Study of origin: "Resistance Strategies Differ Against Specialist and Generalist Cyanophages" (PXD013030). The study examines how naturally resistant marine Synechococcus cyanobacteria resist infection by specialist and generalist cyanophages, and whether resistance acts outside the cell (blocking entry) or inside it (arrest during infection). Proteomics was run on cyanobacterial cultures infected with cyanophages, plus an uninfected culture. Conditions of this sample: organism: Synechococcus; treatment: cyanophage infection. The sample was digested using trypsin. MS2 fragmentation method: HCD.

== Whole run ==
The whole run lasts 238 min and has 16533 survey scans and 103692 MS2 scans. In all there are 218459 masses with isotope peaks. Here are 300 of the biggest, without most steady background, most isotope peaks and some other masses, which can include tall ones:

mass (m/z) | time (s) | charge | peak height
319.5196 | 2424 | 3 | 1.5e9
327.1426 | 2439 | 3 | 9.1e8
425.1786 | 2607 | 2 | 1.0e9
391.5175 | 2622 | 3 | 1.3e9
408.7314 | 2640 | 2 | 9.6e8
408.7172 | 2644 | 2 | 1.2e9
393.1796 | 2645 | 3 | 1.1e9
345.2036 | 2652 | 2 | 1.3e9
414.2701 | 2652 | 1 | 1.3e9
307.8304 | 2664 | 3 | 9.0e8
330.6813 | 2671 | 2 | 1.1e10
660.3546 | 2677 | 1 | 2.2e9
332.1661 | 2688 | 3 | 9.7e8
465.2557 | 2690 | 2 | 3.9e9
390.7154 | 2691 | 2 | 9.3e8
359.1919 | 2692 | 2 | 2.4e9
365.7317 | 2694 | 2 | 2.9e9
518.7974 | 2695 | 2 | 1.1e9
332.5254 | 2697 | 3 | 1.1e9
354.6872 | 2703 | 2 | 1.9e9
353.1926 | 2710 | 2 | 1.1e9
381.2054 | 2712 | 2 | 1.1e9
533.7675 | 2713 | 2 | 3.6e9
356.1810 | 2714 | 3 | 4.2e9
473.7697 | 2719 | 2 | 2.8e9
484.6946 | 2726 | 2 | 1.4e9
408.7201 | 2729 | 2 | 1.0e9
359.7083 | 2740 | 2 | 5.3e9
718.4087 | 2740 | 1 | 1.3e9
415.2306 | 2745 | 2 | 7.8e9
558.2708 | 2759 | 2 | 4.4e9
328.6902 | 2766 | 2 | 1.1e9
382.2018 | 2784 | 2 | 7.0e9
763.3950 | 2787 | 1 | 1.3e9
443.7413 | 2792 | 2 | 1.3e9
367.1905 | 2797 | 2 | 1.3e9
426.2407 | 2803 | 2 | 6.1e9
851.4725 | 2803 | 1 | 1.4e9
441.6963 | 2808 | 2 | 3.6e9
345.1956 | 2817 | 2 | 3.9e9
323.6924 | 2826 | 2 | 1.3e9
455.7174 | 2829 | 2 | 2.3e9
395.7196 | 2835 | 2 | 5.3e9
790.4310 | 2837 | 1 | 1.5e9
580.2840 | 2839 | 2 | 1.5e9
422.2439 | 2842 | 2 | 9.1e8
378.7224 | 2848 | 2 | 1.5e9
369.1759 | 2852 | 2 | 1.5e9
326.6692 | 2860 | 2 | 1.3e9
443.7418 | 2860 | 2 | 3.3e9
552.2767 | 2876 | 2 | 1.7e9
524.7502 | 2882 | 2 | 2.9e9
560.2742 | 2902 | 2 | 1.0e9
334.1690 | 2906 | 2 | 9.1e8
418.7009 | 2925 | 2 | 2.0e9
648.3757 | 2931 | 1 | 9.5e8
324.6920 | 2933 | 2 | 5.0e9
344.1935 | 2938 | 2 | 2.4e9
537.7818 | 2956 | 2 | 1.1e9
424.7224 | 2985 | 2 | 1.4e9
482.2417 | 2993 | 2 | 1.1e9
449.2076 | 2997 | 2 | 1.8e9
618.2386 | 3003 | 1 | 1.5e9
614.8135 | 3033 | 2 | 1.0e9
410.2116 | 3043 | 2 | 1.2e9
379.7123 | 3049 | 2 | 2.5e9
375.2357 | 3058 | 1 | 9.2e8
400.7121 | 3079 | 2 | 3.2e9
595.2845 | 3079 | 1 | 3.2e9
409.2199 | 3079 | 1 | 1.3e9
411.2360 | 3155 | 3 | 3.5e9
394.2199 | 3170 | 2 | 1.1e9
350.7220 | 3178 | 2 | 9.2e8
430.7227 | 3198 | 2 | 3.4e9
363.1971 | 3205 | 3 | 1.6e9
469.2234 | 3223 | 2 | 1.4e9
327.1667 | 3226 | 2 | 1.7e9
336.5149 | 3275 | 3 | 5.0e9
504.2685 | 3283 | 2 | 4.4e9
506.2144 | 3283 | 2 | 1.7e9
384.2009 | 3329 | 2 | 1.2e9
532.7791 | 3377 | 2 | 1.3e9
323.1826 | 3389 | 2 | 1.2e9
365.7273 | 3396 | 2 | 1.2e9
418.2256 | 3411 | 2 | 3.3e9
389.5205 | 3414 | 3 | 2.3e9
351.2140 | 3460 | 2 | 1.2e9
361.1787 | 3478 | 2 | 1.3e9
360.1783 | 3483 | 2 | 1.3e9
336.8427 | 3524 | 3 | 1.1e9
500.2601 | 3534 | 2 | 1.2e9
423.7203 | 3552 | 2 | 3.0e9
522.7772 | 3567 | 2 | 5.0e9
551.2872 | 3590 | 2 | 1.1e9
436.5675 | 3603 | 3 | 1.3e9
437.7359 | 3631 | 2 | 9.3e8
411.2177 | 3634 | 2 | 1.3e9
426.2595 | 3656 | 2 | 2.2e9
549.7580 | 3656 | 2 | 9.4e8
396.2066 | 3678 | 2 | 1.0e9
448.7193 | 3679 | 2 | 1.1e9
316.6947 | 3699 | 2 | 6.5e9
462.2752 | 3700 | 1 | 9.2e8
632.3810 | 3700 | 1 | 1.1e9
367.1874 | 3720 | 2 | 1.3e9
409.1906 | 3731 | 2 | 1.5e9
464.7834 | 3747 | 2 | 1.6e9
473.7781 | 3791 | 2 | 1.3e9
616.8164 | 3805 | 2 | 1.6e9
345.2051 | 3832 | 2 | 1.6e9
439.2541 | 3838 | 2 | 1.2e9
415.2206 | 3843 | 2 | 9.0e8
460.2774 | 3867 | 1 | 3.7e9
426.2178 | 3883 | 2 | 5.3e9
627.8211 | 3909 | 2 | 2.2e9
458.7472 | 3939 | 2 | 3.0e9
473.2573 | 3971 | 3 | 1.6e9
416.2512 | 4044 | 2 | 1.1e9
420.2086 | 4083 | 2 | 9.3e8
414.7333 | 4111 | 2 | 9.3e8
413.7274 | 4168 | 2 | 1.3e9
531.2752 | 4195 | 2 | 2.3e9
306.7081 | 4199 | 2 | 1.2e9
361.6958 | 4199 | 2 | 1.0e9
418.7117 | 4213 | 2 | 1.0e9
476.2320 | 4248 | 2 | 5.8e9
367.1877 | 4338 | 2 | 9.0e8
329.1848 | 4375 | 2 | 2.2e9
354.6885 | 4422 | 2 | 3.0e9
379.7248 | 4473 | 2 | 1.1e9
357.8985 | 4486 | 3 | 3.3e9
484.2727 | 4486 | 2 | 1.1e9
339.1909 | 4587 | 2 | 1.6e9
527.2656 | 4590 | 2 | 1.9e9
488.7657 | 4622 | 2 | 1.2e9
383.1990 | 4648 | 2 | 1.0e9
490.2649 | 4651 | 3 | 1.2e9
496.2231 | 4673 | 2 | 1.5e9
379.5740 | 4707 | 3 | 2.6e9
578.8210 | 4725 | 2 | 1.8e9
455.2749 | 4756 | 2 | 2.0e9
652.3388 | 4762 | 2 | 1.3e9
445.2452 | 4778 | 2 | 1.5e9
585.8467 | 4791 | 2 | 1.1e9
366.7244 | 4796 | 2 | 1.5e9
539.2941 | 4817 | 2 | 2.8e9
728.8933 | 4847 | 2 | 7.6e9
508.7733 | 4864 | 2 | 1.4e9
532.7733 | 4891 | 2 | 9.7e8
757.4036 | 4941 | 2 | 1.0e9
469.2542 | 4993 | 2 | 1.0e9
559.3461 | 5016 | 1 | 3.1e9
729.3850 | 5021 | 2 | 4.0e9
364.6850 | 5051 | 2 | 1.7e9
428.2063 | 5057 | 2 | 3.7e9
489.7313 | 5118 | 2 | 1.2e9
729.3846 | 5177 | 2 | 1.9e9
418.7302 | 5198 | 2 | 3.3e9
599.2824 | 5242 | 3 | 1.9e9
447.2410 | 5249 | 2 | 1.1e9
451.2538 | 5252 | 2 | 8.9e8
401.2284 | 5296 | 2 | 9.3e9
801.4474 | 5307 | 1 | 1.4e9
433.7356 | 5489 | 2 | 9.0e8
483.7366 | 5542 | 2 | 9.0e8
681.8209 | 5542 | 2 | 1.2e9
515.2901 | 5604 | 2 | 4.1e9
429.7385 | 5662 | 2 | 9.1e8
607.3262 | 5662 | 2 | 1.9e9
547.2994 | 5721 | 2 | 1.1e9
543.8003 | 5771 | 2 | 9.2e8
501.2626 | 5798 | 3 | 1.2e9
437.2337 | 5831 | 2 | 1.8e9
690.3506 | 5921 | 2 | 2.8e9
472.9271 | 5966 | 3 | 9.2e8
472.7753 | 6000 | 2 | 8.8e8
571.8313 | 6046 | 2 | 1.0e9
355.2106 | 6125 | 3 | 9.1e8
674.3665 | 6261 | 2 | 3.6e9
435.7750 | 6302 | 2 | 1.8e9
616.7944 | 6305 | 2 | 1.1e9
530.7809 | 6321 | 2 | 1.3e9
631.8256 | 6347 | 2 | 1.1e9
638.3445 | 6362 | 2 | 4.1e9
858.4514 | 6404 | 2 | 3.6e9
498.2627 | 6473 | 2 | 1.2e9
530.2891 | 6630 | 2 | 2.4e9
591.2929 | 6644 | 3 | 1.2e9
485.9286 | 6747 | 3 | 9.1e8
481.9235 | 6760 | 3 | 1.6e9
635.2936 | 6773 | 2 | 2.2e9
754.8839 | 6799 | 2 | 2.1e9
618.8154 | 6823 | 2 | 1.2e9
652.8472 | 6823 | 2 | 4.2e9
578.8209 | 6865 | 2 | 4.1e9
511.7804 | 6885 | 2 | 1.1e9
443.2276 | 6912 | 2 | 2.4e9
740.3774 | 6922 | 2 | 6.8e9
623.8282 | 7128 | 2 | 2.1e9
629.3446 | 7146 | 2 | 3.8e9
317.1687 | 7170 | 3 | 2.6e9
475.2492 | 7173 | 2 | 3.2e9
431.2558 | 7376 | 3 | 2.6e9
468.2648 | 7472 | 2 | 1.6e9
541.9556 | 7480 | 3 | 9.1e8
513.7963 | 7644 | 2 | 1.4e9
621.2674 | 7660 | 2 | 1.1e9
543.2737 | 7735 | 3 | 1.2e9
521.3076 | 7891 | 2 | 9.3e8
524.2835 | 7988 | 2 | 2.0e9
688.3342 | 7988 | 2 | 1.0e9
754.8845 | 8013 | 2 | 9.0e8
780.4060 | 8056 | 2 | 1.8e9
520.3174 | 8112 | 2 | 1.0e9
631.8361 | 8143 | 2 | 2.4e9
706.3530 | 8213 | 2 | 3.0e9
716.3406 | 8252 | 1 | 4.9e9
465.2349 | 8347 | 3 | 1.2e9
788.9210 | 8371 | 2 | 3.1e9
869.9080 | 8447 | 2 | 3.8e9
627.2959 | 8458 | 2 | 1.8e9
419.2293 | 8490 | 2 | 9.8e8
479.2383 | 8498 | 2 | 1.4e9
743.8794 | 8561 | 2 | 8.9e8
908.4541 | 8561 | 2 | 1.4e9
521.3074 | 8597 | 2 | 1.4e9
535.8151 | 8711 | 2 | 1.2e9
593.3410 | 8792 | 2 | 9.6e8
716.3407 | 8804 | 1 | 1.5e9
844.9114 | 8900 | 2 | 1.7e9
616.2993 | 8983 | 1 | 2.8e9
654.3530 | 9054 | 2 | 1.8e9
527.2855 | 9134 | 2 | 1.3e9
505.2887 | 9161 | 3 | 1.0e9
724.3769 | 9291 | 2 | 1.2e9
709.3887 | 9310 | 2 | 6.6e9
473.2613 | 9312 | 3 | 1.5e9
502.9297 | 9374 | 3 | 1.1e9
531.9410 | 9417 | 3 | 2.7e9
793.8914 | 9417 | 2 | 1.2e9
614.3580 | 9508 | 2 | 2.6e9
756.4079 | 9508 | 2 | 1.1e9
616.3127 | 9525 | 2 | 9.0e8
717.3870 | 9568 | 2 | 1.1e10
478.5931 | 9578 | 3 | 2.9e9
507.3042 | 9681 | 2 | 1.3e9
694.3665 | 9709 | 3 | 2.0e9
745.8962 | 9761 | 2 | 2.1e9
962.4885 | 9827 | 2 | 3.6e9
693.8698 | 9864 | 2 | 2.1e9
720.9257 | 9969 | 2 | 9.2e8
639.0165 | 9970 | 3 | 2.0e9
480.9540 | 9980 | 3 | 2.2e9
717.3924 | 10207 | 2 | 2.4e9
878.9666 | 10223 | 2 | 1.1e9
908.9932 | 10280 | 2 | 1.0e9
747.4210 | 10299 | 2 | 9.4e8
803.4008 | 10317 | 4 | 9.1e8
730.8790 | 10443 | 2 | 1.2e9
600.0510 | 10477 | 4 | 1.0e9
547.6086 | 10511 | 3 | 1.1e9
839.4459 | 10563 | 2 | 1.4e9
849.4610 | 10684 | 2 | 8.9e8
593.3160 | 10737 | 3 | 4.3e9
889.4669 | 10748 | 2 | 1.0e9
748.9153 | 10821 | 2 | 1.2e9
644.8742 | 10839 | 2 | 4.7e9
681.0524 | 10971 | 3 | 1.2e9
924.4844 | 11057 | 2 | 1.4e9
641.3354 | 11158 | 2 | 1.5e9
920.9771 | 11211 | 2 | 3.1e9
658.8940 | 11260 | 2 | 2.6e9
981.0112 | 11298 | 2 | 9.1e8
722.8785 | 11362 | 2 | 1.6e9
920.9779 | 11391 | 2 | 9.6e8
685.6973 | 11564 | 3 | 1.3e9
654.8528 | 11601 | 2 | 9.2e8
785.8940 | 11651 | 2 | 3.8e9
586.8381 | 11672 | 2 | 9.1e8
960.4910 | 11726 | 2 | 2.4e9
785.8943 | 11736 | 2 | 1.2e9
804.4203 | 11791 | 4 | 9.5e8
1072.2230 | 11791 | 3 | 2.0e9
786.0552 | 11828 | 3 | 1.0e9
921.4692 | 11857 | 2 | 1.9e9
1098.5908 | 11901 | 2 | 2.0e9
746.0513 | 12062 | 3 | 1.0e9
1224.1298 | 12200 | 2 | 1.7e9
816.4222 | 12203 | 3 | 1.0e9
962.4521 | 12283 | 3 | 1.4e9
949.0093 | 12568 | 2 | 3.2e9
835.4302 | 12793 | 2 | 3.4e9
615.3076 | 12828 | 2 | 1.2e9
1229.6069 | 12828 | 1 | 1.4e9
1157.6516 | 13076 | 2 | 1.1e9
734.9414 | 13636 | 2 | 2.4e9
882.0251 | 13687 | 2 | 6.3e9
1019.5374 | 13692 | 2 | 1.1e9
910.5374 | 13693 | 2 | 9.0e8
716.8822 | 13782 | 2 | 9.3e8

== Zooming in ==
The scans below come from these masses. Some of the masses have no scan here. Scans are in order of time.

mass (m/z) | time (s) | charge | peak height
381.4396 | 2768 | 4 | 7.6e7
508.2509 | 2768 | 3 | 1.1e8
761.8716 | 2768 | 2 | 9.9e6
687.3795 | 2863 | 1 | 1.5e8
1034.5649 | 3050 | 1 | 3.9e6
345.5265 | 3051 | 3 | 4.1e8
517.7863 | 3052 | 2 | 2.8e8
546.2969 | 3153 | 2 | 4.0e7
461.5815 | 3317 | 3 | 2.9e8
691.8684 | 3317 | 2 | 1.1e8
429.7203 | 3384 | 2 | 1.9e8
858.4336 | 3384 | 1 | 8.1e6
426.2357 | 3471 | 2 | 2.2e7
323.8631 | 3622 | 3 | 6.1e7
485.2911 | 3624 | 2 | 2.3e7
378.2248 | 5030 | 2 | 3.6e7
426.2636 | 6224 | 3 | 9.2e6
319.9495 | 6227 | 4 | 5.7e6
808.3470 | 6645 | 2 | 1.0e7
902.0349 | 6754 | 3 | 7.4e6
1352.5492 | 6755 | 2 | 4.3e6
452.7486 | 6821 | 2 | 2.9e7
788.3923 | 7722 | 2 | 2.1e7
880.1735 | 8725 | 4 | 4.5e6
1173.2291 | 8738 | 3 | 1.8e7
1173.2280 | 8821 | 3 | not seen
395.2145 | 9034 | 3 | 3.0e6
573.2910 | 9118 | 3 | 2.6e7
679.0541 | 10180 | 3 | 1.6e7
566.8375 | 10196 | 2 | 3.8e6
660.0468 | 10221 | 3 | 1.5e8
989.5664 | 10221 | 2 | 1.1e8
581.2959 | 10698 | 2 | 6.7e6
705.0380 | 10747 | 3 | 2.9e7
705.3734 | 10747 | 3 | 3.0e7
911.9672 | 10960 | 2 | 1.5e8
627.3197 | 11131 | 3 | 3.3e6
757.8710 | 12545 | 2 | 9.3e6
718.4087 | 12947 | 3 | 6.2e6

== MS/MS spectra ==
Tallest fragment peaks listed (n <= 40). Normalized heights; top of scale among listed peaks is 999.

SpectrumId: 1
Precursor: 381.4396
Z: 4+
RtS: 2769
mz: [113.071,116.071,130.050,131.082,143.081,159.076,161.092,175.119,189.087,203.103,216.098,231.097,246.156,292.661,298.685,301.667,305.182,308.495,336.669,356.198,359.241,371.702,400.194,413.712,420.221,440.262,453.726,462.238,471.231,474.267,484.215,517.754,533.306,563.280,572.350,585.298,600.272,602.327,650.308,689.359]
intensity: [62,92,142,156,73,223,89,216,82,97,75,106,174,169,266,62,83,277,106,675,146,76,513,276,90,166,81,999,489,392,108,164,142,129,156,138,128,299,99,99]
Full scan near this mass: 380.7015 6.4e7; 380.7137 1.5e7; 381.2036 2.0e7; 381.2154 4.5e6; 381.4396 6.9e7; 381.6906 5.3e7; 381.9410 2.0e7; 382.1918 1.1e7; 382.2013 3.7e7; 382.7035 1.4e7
What it could be: {"GRADAEPDDRPAPR": "secure, 99%"}
Matched peaks: y1 175.119; y5²⁺ 298.685; y8³⁺ 308.495; y6²⁺ 356.198; b4 400.194; y7²⁺ 413.712; y4 440.262; y8-NH3²⁺ 453.726; y8²⁺ 462.238; b5 471.231; internal PDDR 484.215; y9-H2O²⁺ 517.754; b6 600.272

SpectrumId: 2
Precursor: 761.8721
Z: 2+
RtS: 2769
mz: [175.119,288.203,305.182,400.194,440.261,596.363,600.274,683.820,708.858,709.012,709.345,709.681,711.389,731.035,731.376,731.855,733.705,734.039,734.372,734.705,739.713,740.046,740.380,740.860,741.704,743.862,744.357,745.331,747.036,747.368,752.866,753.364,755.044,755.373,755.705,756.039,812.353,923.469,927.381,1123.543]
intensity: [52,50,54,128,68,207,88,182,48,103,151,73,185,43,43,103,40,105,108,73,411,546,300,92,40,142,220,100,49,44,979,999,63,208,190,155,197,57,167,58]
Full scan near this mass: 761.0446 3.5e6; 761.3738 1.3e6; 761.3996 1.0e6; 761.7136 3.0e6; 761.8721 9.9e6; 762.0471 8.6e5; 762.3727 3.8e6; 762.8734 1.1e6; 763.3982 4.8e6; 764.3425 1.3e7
Same neutral mass as scan 1, in a different charge state and at about the same time. Shared peaks include that scan's b4, b6, y1 and y4.
What it could be: {"GRADAEPDDRPAPR": "probable, 90%"}
Matched peaks: y1 175.119; b4 400.194; y4 440.261; y5 596.363; b6 600.274; y6 711.389; parent-H2O²⁺ 752.866; parent-NH3²⁺ 753.364; b8 812.353; y8 923.469; b9 927.381; y10 1123.543

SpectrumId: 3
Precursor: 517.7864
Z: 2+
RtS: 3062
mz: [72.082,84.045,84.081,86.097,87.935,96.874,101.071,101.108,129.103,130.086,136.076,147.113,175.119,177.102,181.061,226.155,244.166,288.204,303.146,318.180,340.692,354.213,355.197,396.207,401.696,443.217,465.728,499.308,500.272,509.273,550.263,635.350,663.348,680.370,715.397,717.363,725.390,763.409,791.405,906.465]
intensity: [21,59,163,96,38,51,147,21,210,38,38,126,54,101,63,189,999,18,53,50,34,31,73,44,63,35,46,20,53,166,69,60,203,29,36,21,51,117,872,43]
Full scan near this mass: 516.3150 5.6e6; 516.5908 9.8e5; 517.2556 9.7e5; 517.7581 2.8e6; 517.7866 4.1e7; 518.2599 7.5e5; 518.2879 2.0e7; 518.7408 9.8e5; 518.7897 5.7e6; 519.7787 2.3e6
What it could be: {"YRETIQPK": "secure, 99%"}
Matched peaks: imm(E-H2O) 84.045; imm(K-NH3) 84.081; imm(L/I) 86.097; imm(Q) 101.071; imm(K) 101.108; y1-H2O 129.103; y1-NH3 130.086; imm(Y) 136.076; y1 147.113; y2-H2O 226.155; y2 244.166; b2-NH3 303.146; y3-H2O 354.213; y3-NH3 355.197; b6²⁺ 396.207; parent-NH3²⁺ 509.273; b4 550.263; a5 635.350; b5 663.348; y6 715.397; a6 763.409; b6 791.405

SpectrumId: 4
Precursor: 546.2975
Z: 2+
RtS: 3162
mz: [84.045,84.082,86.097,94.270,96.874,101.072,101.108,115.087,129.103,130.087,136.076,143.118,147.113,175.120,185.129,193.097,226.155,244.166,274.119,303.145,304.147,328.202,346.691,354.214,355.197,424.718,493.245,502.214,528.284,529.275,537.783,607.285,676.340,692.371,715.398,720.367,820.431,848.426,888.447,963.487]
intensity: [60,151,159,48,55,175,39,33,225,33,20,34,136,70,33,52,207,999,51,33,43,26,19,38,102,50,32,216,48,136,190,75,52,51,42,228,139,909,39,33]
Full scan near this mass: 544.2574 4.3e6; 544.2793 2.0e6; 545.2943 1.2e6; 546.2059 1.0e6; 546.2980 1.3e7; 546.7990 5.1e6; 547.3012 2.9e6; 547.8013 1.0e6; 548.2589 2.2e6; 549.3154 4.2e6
Relative to scan 3, this peptide measures about 57.02 Da heavier. Shared peaks include scan 3's y1, y2 and y6. Moved by the same mass, divided by the ion's charge: scan 3's b4 to 607.285, b5 to 720.367, b6 to 848.426, b6²⁺ to 424.718.
What it could be: {"(+57.02)-YRETIQPK": "favoured, 65%", "anything else": "outside chance, 35%"}
Matched peaks: imm(E-H2O) 84.045; imm(K-NH3) 84.082; imm(L/I) 86.097; imm(Q) 101.072; imm(K) 101.108; y1-H2O 129.103; y1-NH3 130.087; imm(Y) 136.076; y1 147.113; a1 193.097; y2-H2O 226.155; y2 244.166; b4²⁺ 304.147; y3-H2O 354.214; y3-NH3 355.197; b6²⁺ 424.718; parent-NH3²⁺ 537.783; b4 607.285; a5 692.371; y6 715.398; b5 720.367; a6 820.431; b6 848.426

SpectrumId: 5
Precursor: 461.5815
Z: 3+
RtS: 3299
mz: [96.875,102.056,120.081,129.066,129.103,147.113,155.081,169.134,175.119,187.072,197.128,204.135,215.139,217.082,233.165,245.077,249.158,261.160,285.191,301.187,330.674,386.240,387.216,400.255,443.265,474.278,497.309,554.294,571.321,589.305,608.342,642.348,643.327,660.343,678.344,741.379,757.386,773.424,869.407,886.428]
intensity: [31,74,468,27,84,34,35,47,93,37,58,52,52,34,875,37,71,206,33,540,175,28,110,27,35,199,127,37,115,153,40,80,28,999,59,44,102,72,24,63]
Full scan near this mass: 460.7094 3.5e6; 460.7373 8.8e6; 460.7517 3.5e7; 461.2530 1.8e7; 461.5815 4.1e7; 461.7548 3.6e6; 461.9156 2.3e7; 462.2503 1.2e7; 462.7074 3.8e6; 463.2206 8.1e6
What it could be: {"KGVTGQADEPVPGK": "secure, 99%"}
Matched peaks: imm(E) 102.056; y1-H2O 129.103; y1 147.113; y2 204.135; y5²⁺ 249.158; b3 285.191; y3 301.187; b4 386.240; y4 400.255; b5 443.265; y5 497.309; b6-NH3 554.294; b6 571.321; y6-H2O 608.342; y7 741.379; b8 757.386; b9-NH3 869.407; b9 886.428

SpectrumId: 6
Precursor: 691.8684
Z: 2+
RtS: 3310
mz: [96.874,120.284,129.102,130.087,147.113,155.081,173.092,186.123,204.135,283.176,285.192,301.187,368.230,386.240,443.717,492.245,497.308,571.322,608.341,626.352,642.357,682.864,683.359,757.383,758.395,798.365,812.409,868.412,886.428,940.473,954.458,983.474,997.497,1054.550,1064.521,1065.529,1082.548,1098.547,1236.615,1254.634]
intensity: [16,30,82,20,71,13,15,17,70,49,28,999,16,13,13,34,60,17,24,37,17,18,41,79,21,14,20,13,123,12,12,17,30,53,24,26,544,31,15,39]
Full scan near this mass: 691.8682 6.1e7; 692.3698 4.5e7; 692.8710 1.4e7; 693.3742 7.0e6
The same neutral mass as scan 5, in a different charge state and at about the same time. The peaks in common include scan 5's b4, b6, b8, b9, y1, y2, y3 and y5.
What it could be: {"KGVTGQADEPVPGK": "secure, 99%"}
Matched peaks: y1-H2O 129.102; y1-NH3 130.087; y1 147.113; internal PG 155.081; b2 186.123; y2 204.135; y3-H2O 283.176; b3 285.192; y3 301.187; b4-H2O 368.230; b4 386.240; b9²⁺ 443.717; b10²⁺ 492.245; y5 497.308; b6 571.322; y6-H2O 608.341; y6 626.352; b7 642.357; parent-H2O²⁺ 682.864; parent-NH3²⁺ 683.359; b8 757.383; y8 812.409; b9-H2O 868.412; b9 886.428; y9 940.473; b10 983.474; y10 997.497; a11 1054.550; b11-NH3 1065.529; b11 1082.548; y11 1098.547; b13 1236.615; y13 1254.634

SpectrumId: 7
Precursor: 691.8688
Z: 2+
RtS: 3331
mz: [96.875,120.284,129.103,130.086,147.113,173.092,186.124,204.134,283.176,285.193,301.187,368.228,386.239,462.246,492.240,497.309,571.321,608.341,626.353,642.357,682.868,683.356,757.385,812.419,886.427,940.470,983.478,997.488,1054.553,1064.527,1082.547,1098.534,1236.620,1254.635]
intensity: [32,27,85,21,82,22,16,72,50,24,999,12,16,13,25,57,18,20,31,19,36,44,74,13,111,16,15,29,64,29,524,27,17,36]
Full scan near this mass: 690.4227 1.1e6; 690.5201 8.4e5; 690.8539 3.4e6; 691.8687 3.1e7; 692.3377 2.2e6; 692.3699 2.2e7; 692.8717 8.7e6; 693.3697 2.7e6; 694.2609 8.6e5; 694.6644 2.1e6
Same neutral mass as scan 5, in a different charge state. The peaks in common include that scan's b4, b6, b8, b9, y1, y2, y3 and y5.
What it could be: {"KGVTGQADEPVPGK": "secure, 99%"}
Matched peaks: y1-H2O 129.103; y1-NH3 130.086; y1 147.113; b2 186.124; y2 204.134; y3-H2O 283.176; b3 285.193; y3 301.187; b4-H2O 368.228; b4 386.239; b10²⁺ 492.240; y5 497.309; b6 571.321; y6-H2O 608.341; y6 626.353; b7 642.357; parent-H2O²⁺ 682.868; parent-NH3²⁺ 683.356; b8 757.385; y8 812.419; b9 886.427; y9 940.470; b10 983.478; y10 997.488; a11 1054.553; b11-H2O 1064.527; b11 1082.547; y11 1098.534; b13 1236.620; y13 1254.635

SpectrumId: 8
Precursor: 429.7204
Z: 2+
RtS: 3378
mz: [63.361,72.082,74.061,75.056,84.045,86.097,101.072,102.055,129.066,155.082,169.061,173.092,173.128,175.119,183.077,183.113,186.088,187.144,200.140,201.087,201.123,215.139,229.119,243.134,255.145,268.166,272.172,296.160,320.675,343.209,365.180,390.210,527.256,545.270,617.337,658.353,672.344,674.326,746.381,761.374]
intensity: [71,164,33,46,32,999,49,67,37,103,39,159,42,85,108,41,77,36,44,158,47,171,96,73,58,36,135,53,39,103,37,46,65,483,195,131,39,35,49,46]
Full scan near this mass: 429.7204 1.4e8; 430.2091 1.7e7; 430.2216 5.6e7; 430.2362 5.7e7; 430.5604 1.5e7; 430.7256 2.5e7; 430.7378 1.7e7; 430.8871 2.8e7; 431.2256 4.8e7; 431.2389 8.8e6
What it could be: {"EALDSAPR": "secure, 99%"}
Matched peaks: imm(E-H2O) 84.045; imm(L/I) 86.097; a1 102.055; a2 173.092; y1 175.119; b2-H2O 183.077; b2 201.087; internal LD-CO 201.123; internal LD 229.119; y2-NH3 255.145; y2 272.172; b3-H2O 296.160; y6-H2O²⁺ 320.675; y3 343.209; y5-H2O 527.256; y5 545.270; y6 658.353

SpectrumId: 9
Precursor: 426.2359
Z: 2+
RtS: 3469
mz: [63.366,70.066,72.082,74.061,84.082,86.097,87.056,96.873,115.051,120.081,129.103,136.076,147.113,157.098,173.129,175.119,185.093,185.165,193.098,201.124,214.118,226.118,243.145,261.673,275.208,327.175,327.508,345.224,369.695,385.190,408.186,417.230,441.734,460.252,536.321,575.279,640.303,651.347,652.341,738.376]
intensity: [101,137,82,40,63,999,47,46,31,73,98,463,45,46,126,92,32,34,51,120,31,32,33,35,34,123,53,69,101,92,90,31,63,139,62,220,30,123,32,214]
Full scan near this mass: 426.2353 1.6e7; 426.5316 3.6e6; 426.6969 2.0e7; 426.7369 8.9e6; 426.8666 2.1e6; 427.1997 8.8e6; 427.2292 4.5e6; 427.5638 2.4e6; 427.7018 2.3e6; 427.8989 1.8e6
What it could be: {"LSDFNKK": "secure, 98%"}
Matched peaks: imm(K-NH3) 84.082; imm(L/I) 86.097; imm(N) 87.056; imm(F) 120.081; y1-H2O 129.103; y1 147.113; a2 173.129; b2 201.124; internal NK 243.145; y2 275.208; y6²⁺ 369.695; parent-H2O²⁺ 417.230; y4 536.321; y5 651.347; y6 738.376

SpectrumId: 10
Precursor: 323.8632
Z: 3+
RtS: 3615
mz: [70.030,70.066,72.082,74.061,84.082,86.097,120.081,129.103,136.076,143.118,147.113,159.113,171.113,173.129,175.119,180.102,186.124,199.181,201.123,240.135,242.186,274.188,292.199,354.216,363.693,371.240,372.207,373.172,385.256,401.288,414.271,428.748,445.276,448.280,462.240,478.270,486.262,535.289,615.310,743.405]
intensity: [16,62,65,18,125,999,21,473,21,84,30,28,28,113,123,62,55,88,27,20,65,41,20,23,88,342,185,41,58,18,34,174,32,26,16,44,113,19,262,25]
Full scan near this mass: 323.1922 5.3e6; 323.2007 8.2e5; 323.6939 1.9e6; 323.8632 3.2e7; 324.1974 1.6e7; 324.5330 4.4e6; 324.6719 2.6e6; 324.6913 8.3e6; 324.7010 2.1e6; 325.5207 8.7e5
What it could be: {"LLKEDPVR": "secure, 99%"}
Matched peaks: imm(P) 70.066; imm(V) 72.082; imm(K-NH3) 84.082; imm(L/I) 86.097; y1 175.119; y3²⁺ 186.124; a2 199.181; internal LK 242.186; y2 274.188; y3-NH3 354.216; y6-NH3²⁺ 363.693; y3 371.240; y6²⁺ 372.207; internal KED 373.172; y7²⁺ 428.748; y5 615.310; y6 743.405

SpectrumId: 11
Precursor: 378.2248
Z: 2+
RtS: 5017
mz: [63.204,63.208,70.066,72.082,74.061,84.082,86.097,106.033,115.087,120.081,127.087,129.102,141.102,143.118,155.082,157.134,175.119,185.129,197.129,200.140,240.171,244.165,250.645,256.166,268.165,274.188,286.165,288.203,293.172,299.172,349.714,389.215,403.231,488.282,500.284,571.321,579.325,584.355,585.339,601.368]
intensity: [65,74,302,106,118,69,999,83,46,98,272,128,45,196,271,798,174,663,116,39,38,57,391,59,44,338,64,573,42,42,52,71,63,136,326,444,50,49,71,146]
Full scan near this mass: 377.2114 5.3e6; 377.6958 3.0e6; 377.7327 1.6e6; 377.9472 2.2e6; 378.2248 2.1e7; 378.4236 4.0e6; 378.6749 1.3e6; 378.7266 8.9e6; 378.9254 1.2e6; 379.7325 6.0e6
What it could be: {"ALAPDLR": "probable, 95%"}
Matched peaks: imm(P) 70.066; imm(L/I) 86.097; a2 157.134; y1 175.119; b2 185.129; y4²⁺ 250.645; b3 256.166; y5²⁺ 286.165; y2 288.203; y3 403.231; y4 500.284; y5 571.321

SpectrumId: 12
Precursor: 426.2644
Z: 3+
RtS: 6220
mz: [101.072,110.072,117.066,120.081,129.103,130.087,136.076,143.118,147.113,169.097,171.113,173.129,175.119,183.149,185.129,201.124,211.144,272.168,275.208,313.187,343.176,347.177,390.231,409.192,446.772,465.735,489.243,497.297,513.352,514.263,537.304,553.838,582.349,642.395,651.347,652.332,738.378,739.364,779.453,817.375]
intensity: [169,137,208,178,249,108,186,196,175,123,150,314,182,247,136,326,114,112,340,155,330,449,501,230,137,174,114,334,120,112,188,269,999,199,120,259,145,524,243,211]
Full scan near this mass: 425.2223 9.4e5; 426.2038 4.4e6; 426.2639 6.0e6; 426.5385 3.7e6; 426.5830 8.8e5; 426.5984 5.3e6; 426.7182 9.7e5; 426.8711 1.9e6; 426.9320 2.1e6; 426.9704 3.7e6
What it could be: {"LGLTIHEIKPR": "secure, 99%"}
Matched peaks: imm(H) 110.072; a2 143.118; b2 171.113; y1 175.119; y5-NH3²⁺ 313.187; y6²⁺ 390.231; y7²⁺ 446.772; y8²⁺ 497.297; y4 513.352; y9²⁺ 553.838; y10²⁺ 582.349; y5 642.395; y6 779.453

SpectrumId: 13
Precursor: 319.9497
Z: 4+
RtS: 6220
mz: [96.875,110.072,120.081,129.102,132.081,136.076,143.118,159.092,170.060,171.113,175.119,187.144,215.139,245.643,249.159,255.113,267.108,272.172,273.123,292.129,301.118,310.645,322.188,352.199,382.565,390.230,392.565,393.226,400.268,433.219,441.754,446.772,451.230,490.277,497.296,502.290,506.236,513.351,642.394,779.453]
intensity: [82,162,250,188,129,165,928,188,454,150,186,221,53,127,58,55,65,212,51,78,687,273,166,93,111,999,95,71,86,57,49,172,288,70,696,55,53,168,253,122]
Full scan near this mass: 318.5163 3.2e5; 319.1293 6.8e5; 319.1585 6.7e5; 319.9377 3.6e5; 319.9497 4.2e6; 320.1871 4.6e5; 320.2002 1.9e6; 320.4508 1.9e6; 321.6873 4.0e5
The same neutral mass as scan 12, at another charge and at about the same time. Recurring here: that scan's b2, y1, y4, y5, y6, y6²⁺, y7²⁺ and y8²⁺.
What it could be: {"LGLTIHEIKPR": "secure, 99%"}
Matched peaks: imm(H) 110.072; a2 143.118; b2 171.113; y1 175.119; internal LT-CO 187.144; internal LT 215.139; internal HE 267.108; y2 272.172; internal TIH 352.199; y6²⁺ 390.230; y3 400.268; y7²⁺ 446.772; y8²⁺ 497.296; y4 513.351; y5 642.394; y6 779.453

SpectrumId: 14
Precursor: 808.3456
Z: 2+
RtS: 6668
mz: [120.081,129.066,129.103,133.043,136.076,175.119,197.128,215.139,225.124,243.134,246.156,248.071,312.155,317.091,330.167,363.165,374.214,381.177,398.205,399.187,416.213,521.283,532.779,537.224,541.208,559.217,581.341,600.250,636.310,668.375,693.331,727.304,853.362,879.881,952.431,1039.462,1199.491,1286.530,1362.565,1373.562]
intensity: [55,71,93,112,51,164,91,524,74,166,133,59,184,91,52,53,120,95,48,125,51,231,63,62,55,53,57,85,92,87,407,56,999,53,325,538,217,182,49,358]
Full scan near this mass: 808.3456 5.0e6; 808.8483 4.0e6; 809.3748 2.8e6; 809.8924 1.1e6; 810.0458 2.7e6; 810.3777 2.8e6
What it could be: {"EISSC(+57.02)SVC(+57.02)GDFQAR": "secure, 99%"}
Matched peaks: imm(F) 120.081; imm(C(cam)) 133.043; y1 175.119; a2 215.139; b2-H2O 225.124; b2 243.134; y2 246.156; internal SC(+57.02) 248.071; b3-H2O 312.155; b3 330.167; y3 374.214; b4-H2O 399.187; y4 521.283; b5-H2O 559.217; y10²⁺ 600.250; y5 636.310; y6 693.331; y7 853.362; y8 952.431; y9 1039.462; y10 1199.491; y11 1286.530; y12 1373.562

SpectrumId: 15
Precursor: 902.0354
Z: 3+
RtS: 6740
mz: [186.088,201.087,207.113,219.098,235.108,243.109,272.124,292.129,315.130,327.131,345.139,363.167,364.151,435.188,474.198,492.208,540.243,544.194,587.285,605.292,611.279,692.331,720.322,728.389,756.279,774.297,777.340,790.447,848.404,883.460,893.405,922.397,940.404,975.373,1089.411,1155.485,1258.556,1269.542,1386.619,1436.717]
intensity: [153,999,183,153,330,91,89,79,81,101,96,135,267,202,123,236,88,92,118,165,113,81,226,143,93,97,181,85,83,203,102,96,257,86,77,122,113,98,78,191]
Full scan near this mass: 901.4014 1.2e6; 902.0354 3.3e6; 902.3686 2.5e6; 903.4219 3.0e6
What it could be: {"YAEAN(+0.98)GLGYSQNQNSDQTDGDANAEA": "probable, 85%", "anything else": "outside chance, 15%"}
Matched peaks: internal AN 186.088; y2-H2O 201.087; a2 207.113; y2 219.098; b2 235.108; internal QN 243.109; y3-H2O 272.124; internal NAE 315.130; internal DQT-H2O 327.131; internal DQT 345.139; b3 364.151; b4 435.188; a7 692.331; b7 720.322; b8 777.340; b9-H2O 922.397; b9 940.404; b11 1155.485; b12 1269.542

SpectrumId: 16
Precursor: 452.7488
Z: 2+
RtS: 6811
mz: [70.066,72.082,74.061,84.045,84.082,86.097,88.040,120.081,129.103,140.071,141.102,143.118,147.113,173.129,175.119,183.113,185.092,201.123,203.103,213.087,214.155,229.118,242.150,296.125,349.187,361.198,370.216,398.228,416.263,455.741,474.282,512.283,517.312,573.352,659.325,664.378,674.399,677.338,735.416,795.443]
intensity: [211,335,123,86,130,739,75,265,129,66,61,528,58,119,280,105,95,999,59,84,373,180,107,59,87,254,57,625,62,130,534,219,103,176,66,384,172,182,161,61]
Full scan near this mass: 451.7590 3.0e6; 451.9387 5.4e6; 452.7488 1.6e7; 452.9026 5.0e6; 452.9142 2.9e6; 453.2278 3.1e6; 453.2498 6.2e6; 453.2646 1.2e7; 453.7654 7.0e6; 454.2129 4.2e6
What it could be: {"ETTVLWR": "secure, 98%"}
Matched peaks: imm(V) 72.082; imm(T) 74.061; imm(E-H2O) 84.045; imm(L/I) 86.097; y1 175.119; a2 203.103; b2-H2O 213.087; y2 361.198; y3 474.282; y4 573.352; y5 674.399

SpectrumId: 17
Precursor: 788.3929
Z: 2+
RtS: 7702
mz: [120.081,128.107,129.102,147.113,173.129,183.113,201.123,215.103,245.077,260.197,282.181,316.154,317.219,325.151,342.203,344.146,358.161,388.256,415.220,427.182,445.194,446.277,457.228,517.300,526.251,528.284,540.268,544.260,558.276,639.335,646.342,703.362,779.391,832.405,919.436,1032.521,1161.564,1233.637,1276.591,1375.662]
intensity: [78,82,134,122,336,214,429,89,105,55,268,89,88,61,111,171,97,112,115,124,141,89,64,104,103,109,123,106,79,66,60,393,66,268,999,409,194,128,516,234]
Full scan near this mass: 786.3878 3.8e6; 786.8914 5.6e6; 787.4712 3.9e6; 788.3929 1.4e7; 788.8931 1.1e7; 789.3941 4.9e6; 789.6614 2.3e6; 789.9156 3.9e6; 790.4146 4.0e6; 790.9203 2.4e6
What it could be: {"VTVDELSEGEEAGIK": "secure, 99%"}
Matched peaks: y1-H2O 129.102; y1 147.113; a2 173.129; b2-H2O 183.113; b2 201.123; internal VD 215.103; internal DE 245.077; y2 260.197; b3-H2O 282.181; y3 317.219; internal VDE 344.146; internal DEL 358.161; y4 388.256; b4 415.220; internal TVDE 445.194; internal VDEL 457.228; y5 517.300; b5-H2O 526.251; b5 544.260; b6-H2O 639.335; y6 646.342; y7 703.362; parent-H2O²⁺ 779.391; y8 832.405; y9 919.436; y10 1032.521; y11 1161.564; y12 1276.591; y13 1375.662

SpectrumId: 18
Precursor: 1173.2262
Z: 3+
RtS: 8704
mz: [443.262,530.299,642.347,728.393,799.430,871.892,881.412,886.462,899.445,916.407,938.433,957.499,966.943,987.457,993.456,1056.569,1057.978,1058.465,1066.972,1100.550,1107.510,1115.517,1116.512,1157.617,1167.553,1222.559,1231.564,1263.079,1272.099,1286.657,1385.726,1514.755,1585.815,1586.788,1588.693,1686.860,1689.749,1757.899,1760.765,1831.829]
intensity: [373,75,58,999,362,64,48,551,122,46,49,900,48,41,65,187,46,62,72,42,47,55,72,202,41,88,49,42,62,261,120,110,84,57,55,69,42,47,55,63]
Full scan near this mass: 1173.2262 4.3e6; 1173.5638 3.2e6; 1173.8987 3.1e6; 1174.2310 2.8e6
What it could be: {"AADPKDTTVTDENTETAATAEVETVASAPTSPAQK": "secure, 99%"}
Matched peaks: y4 443.262; y5 530.299; internal PKDTTV 642.347; y7 728.393; y8 799.430; b17-H2O²⁺ 871.892; y9 886.462; b9 899.445; b18²⁺ 916.407; y10 957.499; b19²⁺ 966.943; b20-H2O²⁺ 993.456; y11 1056.569; b21-H2O²⁺ 1057.978; b21-NH3²⁺ 1058.465; b21²⁺ 1066.972; b22-H2O²⁺ 1107.510; b11 1115.517; b22²⁺ 1116.512; y12 1157.617; parent-NH3³⁺ 1167.553; b24-H2O²⁺ 1222.559; b24²⁺ 1231.564; b25-H2O²⁺ 1272.099; y13 1286.657; y14 1385.726; y15 1514.755; y16 1585.815; b15 1588.693; y17 1686.860; b16 1689.749; y18 1757.899; b17 1760.765; b18 1831.829

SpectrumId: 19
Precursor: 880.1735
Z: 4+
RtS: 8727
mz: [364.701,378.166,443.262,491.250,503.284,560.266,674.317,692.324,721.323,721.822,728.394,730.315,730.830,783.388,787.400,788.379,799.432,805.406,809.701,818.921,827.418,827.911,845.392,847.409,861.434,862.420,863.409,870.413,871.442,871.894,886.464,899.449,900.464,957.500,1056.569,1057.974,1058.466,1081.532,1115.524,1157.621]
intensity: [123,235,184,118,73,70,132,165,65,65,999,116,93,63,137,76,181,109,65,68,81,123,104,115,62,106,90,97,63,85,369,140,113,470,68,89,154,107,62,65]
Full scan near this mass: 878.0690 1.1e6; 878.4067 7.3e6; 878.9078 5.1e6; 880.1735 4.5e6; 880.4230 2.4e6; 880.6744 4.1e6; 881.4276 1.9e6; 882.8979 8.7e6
Same neutral mass as scan 18, in a different charge state and at about the same time. Shared peaks include scan 18's b11, y4, y7, y8, y9, y10, y11 and y12.
What it could be: {"AADPKDTTVTDENTETAATAEVETVASAPTSPAQK": "probable, 90%"}
Matched peaks: y7²⁺ 364.701; y4 443.262; b14-H2O²⁺ 721.323; b14-NH3²⁺ 721.822; y7 728.394; y8 799.432; y34⁴⁺ 862.420; b17-H2O²⁺ 871.894; y9 886.464; b9 899.449; y10 957.500; y11 1056.569; b21-H2O²⁺ 1057.974; b21-NH3²⁺ 1058.466; b11 1115.524; y12 1157.621

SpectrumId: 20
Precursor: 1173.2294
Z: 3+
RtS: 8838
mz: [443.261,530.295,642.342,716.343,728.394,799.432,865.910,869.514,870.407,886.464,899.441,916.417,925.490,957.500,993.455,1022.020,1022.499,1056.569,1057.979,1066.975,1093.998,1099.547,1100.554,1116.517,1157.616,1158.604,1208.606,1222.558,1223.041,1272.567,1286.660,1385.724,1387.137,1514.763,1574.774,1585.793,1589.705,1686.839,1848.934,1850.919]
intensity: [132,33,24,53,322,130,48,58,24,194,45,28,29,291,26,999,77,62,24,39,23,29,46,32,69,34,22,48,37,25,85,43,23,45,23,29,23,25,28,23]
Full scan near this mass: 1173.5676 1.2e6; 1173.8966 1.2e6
Same neutral mass as scan 19, at another charge, but 2 min later. Recurring here: that scan's b9, y4, y7, y8, y9, y10, y11 and y12.
What it could be: {"AADPKDTTVTDENTETAATAEVETVASAPTSPAQK": "probable, 90%"}
Matched peaks: y4 443.261; y5 530.295; internal PKDTTV 642.342; y7 728.394; y8 799.432; y9 886.464; b9 899.441; b18²⁺ 916.417; y10 957.500; b20-H2O²⁺ 993.455; y11 1056.569; b21-H2O²⁺ 1057.979; b21²⁺ 1066.975; b22²⁺ 1116.517; y12 1157.616; b24-H2O²⁺ 1222.558; b24-NH3²⁺ 1223.041; b25-NH3²⁺ 1272.567; y13 1286.660; y14 1385.724; b28-NH3²⁺ 1387.137; y15 1514.763; y16 1585.793; y17 1686.839

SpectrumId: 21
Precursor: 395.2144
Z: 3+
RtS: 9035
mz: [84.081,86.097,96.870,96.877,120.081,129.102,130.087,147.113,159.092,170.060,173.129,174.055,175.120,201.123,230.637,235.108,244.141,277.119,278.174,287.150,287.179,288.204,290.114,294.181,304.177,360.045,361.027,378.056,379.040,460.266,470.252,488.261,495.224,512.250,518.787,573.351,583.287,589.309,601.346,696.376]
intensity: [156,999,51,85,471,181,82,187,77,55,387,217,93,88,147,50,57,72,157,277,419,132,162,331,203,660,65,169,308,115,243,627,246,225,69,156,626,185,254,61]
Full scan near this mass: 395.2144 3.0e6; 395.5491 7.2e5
What it could be: {"FRPSLAW(+31.99)FK": "probable, 90%"}
Matched peaks: imm(K-NH3) 84.081; imm(L/I) 86.097; imm(F) 120.081; y1-H2O 129.102; y1-NH3 130.087; y1 147.113; imm(W) 159.092; internal SL-CO 173.129; internal SL 201.123; b2-NH3 287.150; internal AW(+31.99) 290.114; y2 294.181; b2 304.177; a4 460.266; b4-H2O 470.252; b4 488.261; y3-NH3 495.224; y3 512.250; y8²⁺ 518.787; a5 573.351; y4 583.287; b5 601.346; y5 696.376

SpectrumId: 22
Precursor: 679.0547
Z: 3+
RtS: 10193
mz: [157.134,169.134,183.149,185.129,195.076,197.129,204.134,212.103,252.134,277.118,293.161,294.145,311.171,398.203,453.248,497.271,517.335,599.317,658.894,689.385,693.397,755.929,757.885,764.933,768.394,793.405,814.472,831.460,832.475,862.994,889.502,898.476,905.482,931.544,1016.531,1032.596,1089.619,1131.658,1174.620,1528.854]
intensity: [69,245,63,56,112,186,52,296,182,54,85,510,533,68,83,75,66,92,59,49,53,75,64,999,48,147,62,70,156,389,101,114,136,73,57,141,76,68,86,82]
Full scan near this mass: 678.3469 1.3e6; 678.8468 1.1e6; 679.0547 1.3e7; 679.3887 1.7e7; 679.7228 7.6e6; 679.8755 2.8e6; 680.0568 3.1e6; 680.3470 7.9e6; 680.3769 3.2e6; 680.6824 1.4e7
What it could be: {"NPVPVPDK(+57.02)VTVSLDGLTVK": "favoured, 70%", "anything else": "outside chance, 30%"}
Matched peaks: internal PV-CO 169.134; b2-NH3 195.076; internal PV 197.129; b2 212.103; b3-H2O 293.161; b3-NH3 294.145; b3 311.171; internal PDK(+57.02) 398.203; internal VPDK(+57.02) 497.271; y5 517.335; y12²⁺ 658.894; b13-H2O²⁺ 693.397; y14-H2O²⁺ 755.929; y14²⁺ 764.933; y15²⁺ 814.472; y8 832.475; y16²⁺ 862.994; y9 931.544; y10 1032.596; y11 1131.658; y14 1528.854

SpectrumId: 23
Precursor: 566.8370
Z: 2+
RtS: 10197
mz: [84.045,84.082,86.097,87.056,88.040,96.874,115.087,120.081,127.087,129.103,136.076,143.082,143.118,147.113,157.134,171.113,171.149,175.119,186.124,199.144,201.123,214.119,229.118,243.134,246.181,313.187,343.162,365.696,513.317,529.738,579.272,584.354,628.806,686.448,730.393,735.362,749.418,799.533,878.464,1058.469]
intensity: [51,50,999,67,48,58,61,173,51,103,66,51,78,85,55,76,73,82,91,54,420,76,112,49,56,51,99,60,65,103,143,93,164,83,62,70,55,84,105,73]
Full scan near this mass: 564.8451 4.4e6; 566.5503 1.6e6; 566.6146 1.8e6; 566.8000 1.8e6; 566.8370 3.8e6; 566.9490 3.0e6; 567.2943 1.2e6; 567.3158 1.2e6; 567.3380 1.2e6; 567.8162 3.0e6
What it could be: {"VSM(+15.99)ILELALK": "probable, 90%"}
Matched peaks: imm(E-H2O) 84.045; imm(K-NH3) 84.082; imm(L/I) 86.097; y1-H2O 129.103; y1 147.113; y6 686.448; y7 799.533

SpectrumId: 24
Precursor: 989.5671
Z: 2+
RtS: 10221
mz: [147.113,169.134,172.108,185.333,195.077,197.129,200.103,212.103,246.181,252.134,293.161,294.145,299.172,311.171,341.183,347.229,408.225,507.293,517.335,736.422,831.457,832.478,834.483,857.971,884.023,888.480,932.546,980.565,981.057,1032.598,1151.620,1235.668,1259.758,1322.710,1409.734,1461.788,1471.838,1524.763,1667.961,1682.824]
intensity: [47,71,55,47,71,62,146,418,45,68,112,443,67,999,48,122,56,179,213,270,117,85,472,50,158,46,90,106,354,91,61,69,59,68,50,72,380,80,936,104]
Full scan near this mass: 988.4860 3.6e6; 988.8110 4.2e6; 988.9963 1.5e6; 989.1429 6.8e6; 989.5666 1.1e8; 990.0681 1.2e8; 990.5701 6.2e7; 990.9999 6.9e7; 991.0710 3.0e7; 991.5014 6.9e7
What it could be: {"NPVPVPDKVTVSLDGLTVK": "secure, 99%"}
Matched peaks: y1 147.113; internal PV-CO 169.134; b2-NH3 195.077; internal PV 197.129; b2 212.103; y2 246.181; b3-H2O 293.161; b3-NH3 294.145; b3 311.171; internal PDK 341.183; y3 347.229; b4 408.225; b5 507.293; y5 517.335; y14²⁺ 736.422; y8 832.478; y16²⁺ 834.483; b17-H2O²⁺ 857.971; y17²⁺ 884.023; y18²⁺ 932.546; parent-H2O²⁺ 980.565; parent-NH3²⁺ 981.057; y10 1032.598; y12 1259.758; b14 1461.788; y14 1471.838; y16 1667.961

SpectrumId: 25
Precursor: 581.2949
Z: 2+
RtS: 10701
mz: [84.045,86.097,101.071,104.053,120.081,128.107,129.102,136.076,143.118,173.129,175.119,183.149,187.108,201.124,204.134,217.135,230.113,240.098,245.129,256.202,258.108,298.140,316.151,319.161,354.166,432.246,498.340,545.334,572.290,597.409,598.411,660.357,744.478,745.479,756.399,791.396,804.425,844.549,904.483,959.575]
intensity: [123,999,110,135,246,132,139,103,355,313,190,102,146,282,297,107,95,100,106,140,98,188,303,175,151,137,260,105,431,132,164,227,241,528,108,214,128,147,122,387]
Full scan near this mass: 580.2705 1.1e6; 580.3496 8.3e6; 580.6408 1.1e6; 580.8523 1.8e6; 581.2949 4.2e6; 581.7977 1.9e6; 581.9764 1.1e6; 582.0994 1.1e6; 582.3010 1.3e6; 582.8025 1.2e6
What it could be: {"QELMDLLDGK": "secure, 99%"}
Matched peaks: imm(E-H2O) 84.045; imm(L/I) 86.097; a1 101.071; imm(M) 104.053; y1-H2O 129.102; y2-NH3 187.108; y2 204.134; a2 230.113; b2-H2O 240.098; b2 258.108; y3 319.161; b3-NH3 354.166; y4 432.246; y5 545.334; parent-H2O²⁺ 572.290; y6 660.357; y7 791.396; y8 904.483

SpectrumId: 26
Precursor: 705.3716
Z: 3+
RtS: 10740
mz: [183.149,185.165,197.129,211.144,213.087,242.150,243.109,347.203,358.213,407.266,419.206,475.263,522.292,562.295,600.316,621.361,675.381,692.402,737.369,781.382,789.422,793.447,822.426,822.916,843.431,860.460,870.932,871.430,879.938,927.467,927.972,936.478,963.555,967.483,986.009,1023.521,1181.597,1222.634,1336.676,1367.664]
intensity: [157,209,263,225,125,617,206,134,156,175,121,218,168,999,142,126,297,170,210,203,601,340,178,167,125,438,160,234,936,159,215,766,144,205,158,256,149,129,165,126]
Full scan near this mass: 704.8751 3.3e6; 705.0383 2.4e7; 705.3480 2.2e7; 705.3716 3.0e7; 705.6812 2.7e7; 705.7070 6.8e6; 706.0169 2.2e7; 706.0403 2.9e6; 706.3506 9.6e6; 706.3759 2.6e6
What it could be: {"AAVIN(+0.98)GLHNSGDGLTAVDFLK via the M+1 peak": "probable, 90%"}
Matched peaks: b3 242.150; y3 407.266; y4 522.292; y5 621.361; y6 692.402; y14²⁺ 737.369; y7 793.447; y16²⁺ 822.426; y17-H2O²⁺ 870.932; y17-NH3²⁺ 871.430; y17²⁺ 879.938; y18-NH3²⁺ 927.972; y18²⁺ 936.478; y9 963.555; y19²⁺ 986.009; y12 1222.634; y13 1336.676

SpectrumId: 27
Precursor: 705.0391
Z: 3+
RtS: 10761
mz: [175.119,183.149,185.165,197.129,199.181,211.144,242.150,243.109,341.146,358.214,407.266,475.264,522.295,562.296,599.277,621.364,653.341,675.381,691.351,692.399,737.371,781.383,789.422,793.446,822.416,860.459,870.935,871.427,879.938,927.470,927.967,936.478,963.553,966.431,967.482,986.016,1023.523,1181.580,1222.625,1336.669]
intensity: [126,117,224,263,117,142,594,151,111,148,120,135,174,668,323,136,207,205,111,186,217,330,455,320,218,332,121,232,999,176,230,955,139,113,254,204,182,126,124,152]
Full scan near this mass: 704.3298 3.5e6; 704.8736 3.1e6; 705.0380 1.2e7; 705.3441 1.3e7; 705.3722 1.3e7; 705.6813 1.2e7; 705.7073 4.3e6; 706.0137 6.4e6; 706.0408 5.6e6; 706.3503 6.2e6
What it could be: {"AAVIN(+0.98)GLHNSGDGLTAVDFLK": "secure, 98%"}
Matched peaks: b3 242.150; y3 407.266; y4 522.295; y5 621.364; y6 692.399; y14²⁺ 737.371; y7 793.446; y16²⁺ 822.416; y17-H2O²⁺ 870.935; y17-NH3²⁺ 871.427; y17²⁺ 879.938; y18-NH3²⁺ 927.967; y18²⁺ 936.478; y9 963.553; y19²⁺ 986.016; y12 1222.625; y13 1336.669

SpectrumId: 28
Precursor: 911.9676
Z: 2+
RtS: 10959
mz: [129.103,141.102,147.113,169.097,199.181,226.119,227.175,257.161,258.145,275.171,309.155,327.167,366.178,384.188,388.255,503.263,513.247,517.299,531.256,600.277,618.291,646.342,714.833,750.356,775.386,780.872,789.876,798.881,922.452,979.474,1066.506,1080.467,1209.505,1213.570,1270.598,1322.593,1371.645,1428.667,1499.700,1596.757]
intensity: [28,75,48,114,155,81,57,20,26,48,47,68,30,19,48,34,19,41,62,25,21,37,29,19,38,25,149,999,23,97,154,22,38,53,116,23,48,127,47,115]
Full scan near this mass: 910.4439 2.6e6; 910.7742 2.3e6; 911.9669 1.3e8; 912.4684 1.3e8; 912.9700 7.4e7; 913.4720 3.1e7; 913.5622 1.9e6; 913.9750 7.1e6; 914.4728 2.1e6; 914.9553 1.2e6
What it could be: {"LIPAGTGFSGFEEELQK": "secure, 99%"}
Matched peaks: y1-H2O 129.103; internal PA-CO 141.102; y1 147.113; internal PA 169.097; a2 199.181; internal PAG 226.119; b2 227.175; y2-H2O 257.161; y2-NH3 258.145; y2 275.171; internal PAGT 327.167; internal PAGTG 384.188; y3 388.255; y4 517.299; internal PAGTGF 531.256; y5 646.342; y13²⁺ 714.833; y14²⁺ 750.356; y6 775.386; y15-H2O²⁺ 789.876; y15²⁺ 798.881; y7 922.452; y8 979.474; y9 1066.506; y10 1213.570; y11 1270.598; y12 1371.645; y13 1428.667; y14 1499.700; y15 1596.757

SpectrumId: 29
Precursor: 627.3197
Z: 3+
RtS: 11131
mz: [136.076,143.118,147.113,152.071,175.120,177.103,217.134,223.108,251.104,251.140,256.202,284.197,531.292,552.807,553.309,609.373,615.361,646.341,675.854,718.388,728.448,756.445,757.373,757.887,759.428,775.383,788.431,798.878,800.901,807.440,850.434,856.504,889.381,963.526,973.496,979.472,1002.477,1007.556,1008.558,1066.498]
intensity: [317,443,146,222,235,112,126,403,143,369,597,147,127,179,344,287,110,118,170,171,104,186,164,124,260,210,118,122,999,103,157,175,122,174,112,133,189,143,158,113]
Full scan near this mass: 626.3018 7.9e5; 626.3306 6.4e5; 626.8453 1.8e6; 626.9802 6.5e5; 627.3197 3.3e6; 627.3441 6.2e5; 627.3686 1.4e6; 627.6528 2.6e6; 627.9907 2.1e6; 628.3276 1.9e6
What it could be: {"(+57.02)-LIPAGTGFSGFEEELQK": "outside chance, 35%", "anything else": "favoured, 65%"}
Matched peaks: a1 143.118; y1 147.113; a2 256.202; b2 284.197; y5 646.341; y6-H2O 757.373; y6 775.383; y15²⁺ 798.878; y8 979.472; y9 1066.498

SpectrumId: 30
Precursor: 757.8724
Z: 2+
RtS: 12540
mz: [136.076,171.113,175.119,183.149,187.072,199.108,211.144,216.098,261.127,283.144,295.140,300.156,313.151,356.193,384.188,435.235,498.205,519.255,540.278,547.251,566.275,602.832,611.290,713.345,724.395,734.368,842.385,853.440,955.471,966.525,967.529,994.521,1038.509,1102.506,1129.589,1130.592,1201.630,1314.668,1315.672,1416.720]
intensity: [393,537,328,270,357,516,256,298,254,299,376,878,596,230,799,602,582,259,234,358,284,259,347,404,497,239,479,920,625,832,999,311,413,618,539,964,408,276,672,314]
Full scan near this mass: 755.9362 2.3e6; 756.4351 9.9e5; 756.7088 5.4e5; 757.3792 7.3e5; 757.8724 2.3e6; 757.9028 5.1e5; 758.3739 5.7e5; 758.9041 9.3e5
What it could be: {"DALIM(+15.99)LEFMPYR": "secure, 99%"}
Matched peaks: imm(Y) 136.076; y1 175.119; b2 187.072; b3 300.156; y3 435.235; y4 566.275; y5 713.345; y6 842.385; y7 955.471; y8-CH4SO 1038.509; y8 1102.506

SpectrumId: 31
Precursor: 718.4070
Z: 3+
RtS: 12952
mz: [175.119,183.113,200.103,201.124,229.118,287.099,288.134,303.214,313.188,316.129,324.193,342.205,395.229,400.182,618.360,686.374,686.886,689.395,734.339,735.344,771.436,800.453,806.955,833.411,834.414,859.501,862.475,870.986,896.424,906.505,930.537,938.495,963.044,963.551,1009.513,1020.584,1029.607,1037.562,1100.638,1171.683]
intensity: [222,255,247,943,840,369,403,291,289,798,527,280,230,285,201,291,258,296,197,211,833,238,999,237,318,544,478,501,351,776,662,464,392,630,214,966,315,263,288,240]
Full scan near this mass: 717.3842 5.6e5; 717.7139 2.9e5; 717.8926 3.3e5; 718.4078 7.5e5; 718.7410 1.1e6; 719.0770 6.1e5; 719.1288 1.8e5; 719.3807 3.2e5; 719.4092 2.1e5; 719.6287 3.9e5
What it could be: {"EVLAQAGLAEAAVAGLASIDRK": "secure, 99%"}
Matched peaks: internal AQ 200.103; a2 201.124; b2 229.118; y2 303.214; internal LAQ 313.188; b3-H2O 324.193; b3 342.205; b4-H2O 395.229; y5 618.360; y6 689.395; y16²⁺ 771.436; y17²⁺ 806.955; y8 859.501; y18-NH3²⁺ 862.475; y18²⁺ 870.986; y19²⁺ 906.505; y9 930.537; y20²⁺ 963.044; y20²⁺ M+1 963.551; y10 1029.607; y11 1100.638; y12 1171.683

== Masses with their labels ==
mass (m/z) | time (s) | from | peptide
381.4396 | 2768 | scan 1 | GRADAEPDDRPAPR
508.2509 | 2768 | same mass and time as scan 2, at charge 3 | GRADAEPDDRPAPR
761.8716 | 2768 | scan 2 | GRADAEPDDRPAPR
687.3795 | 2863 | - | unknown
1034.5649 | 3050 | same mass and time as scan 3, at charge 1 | YRETIQPK
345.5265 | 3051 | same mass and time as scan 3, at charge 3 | YRETIQPK
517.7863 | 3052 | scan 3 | YRETIQPK
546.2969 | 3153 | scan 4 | (+57.02)-YRETIQPK (uncertain)
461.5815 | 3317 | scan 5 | KGVTGQADEPVPGK
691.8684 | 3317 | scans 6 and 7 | KGVTGQADEPVPGK
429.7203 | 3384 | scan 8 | EALDSAPR
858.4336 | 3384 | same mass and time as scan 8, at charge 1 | EALDSAPR
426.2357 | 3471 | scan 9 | LSDFNKK
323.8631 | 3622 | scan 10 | LLKEDPVR
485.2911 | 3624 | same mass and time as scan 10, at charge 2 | LLKEDPVR
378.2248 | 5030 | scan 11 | ALAPDLR
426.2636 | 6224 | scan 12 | LGLTIHEIKPR
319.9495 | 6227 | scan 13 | LGLTIHEIKPR
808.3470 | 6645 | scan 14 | EISSC(+57.02)SVC(+57.02)GDFQAR
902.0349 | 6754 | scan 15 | YAEAN(+0.98)GLGYSQNQNSDQTDGDANAEA
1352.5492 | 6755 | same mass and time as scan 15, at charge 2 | YAEAN(+0.98)GLGYSQNQNSDQTDGDANAEA
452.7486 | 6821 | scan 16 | ETTVLWR
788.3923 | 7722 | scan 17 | VTVDELSEGEEAGIK
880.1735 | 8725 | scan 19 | AADPKDTTVTDENTETAATAEVETVASAPTSPAQK
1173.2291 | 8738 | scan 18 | AADPKDTTVTDENTETAATAEVETVASAPTSPAQK
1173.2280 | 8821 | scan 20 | AADPKDTTVTDENTETAATAEVETVASAPTSPAQK
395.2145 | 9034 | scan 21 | FRPSLAW(+31.99)FK
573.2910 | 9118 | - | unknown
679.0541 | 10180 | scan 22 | NPVPVPDK(+57.02)VTVSLDGLTVK (uncertain)
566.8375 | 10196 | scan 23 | VSM(+15.99)ILELALK
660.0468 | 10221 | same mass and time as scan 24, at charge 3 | NPVPVPDKVTVSLDGLTVK
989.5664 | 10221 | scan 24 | NPVPVPDKVTVSLDGLTVK
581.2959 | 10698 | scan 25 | QELMDLLDGK
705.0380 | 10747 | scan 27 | AAVIN(+0.98)GLHNSGDGLTAVDFLK
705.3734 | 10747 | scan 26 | AAVIN(+0.98)GLHNSGDGLTAVDFLK via the M+1 peak
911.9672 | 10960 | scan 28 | LIPAGTGFSGFEEELQK
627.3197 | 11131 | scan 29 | (+57.02)-LIPAGTGFSGFEEELQK (only a guess)
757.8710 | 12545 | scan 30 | DALIM(+15.99)LEFMPYR
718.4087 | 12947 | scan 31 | EVLAQAGLAEAAVAGLASIDRK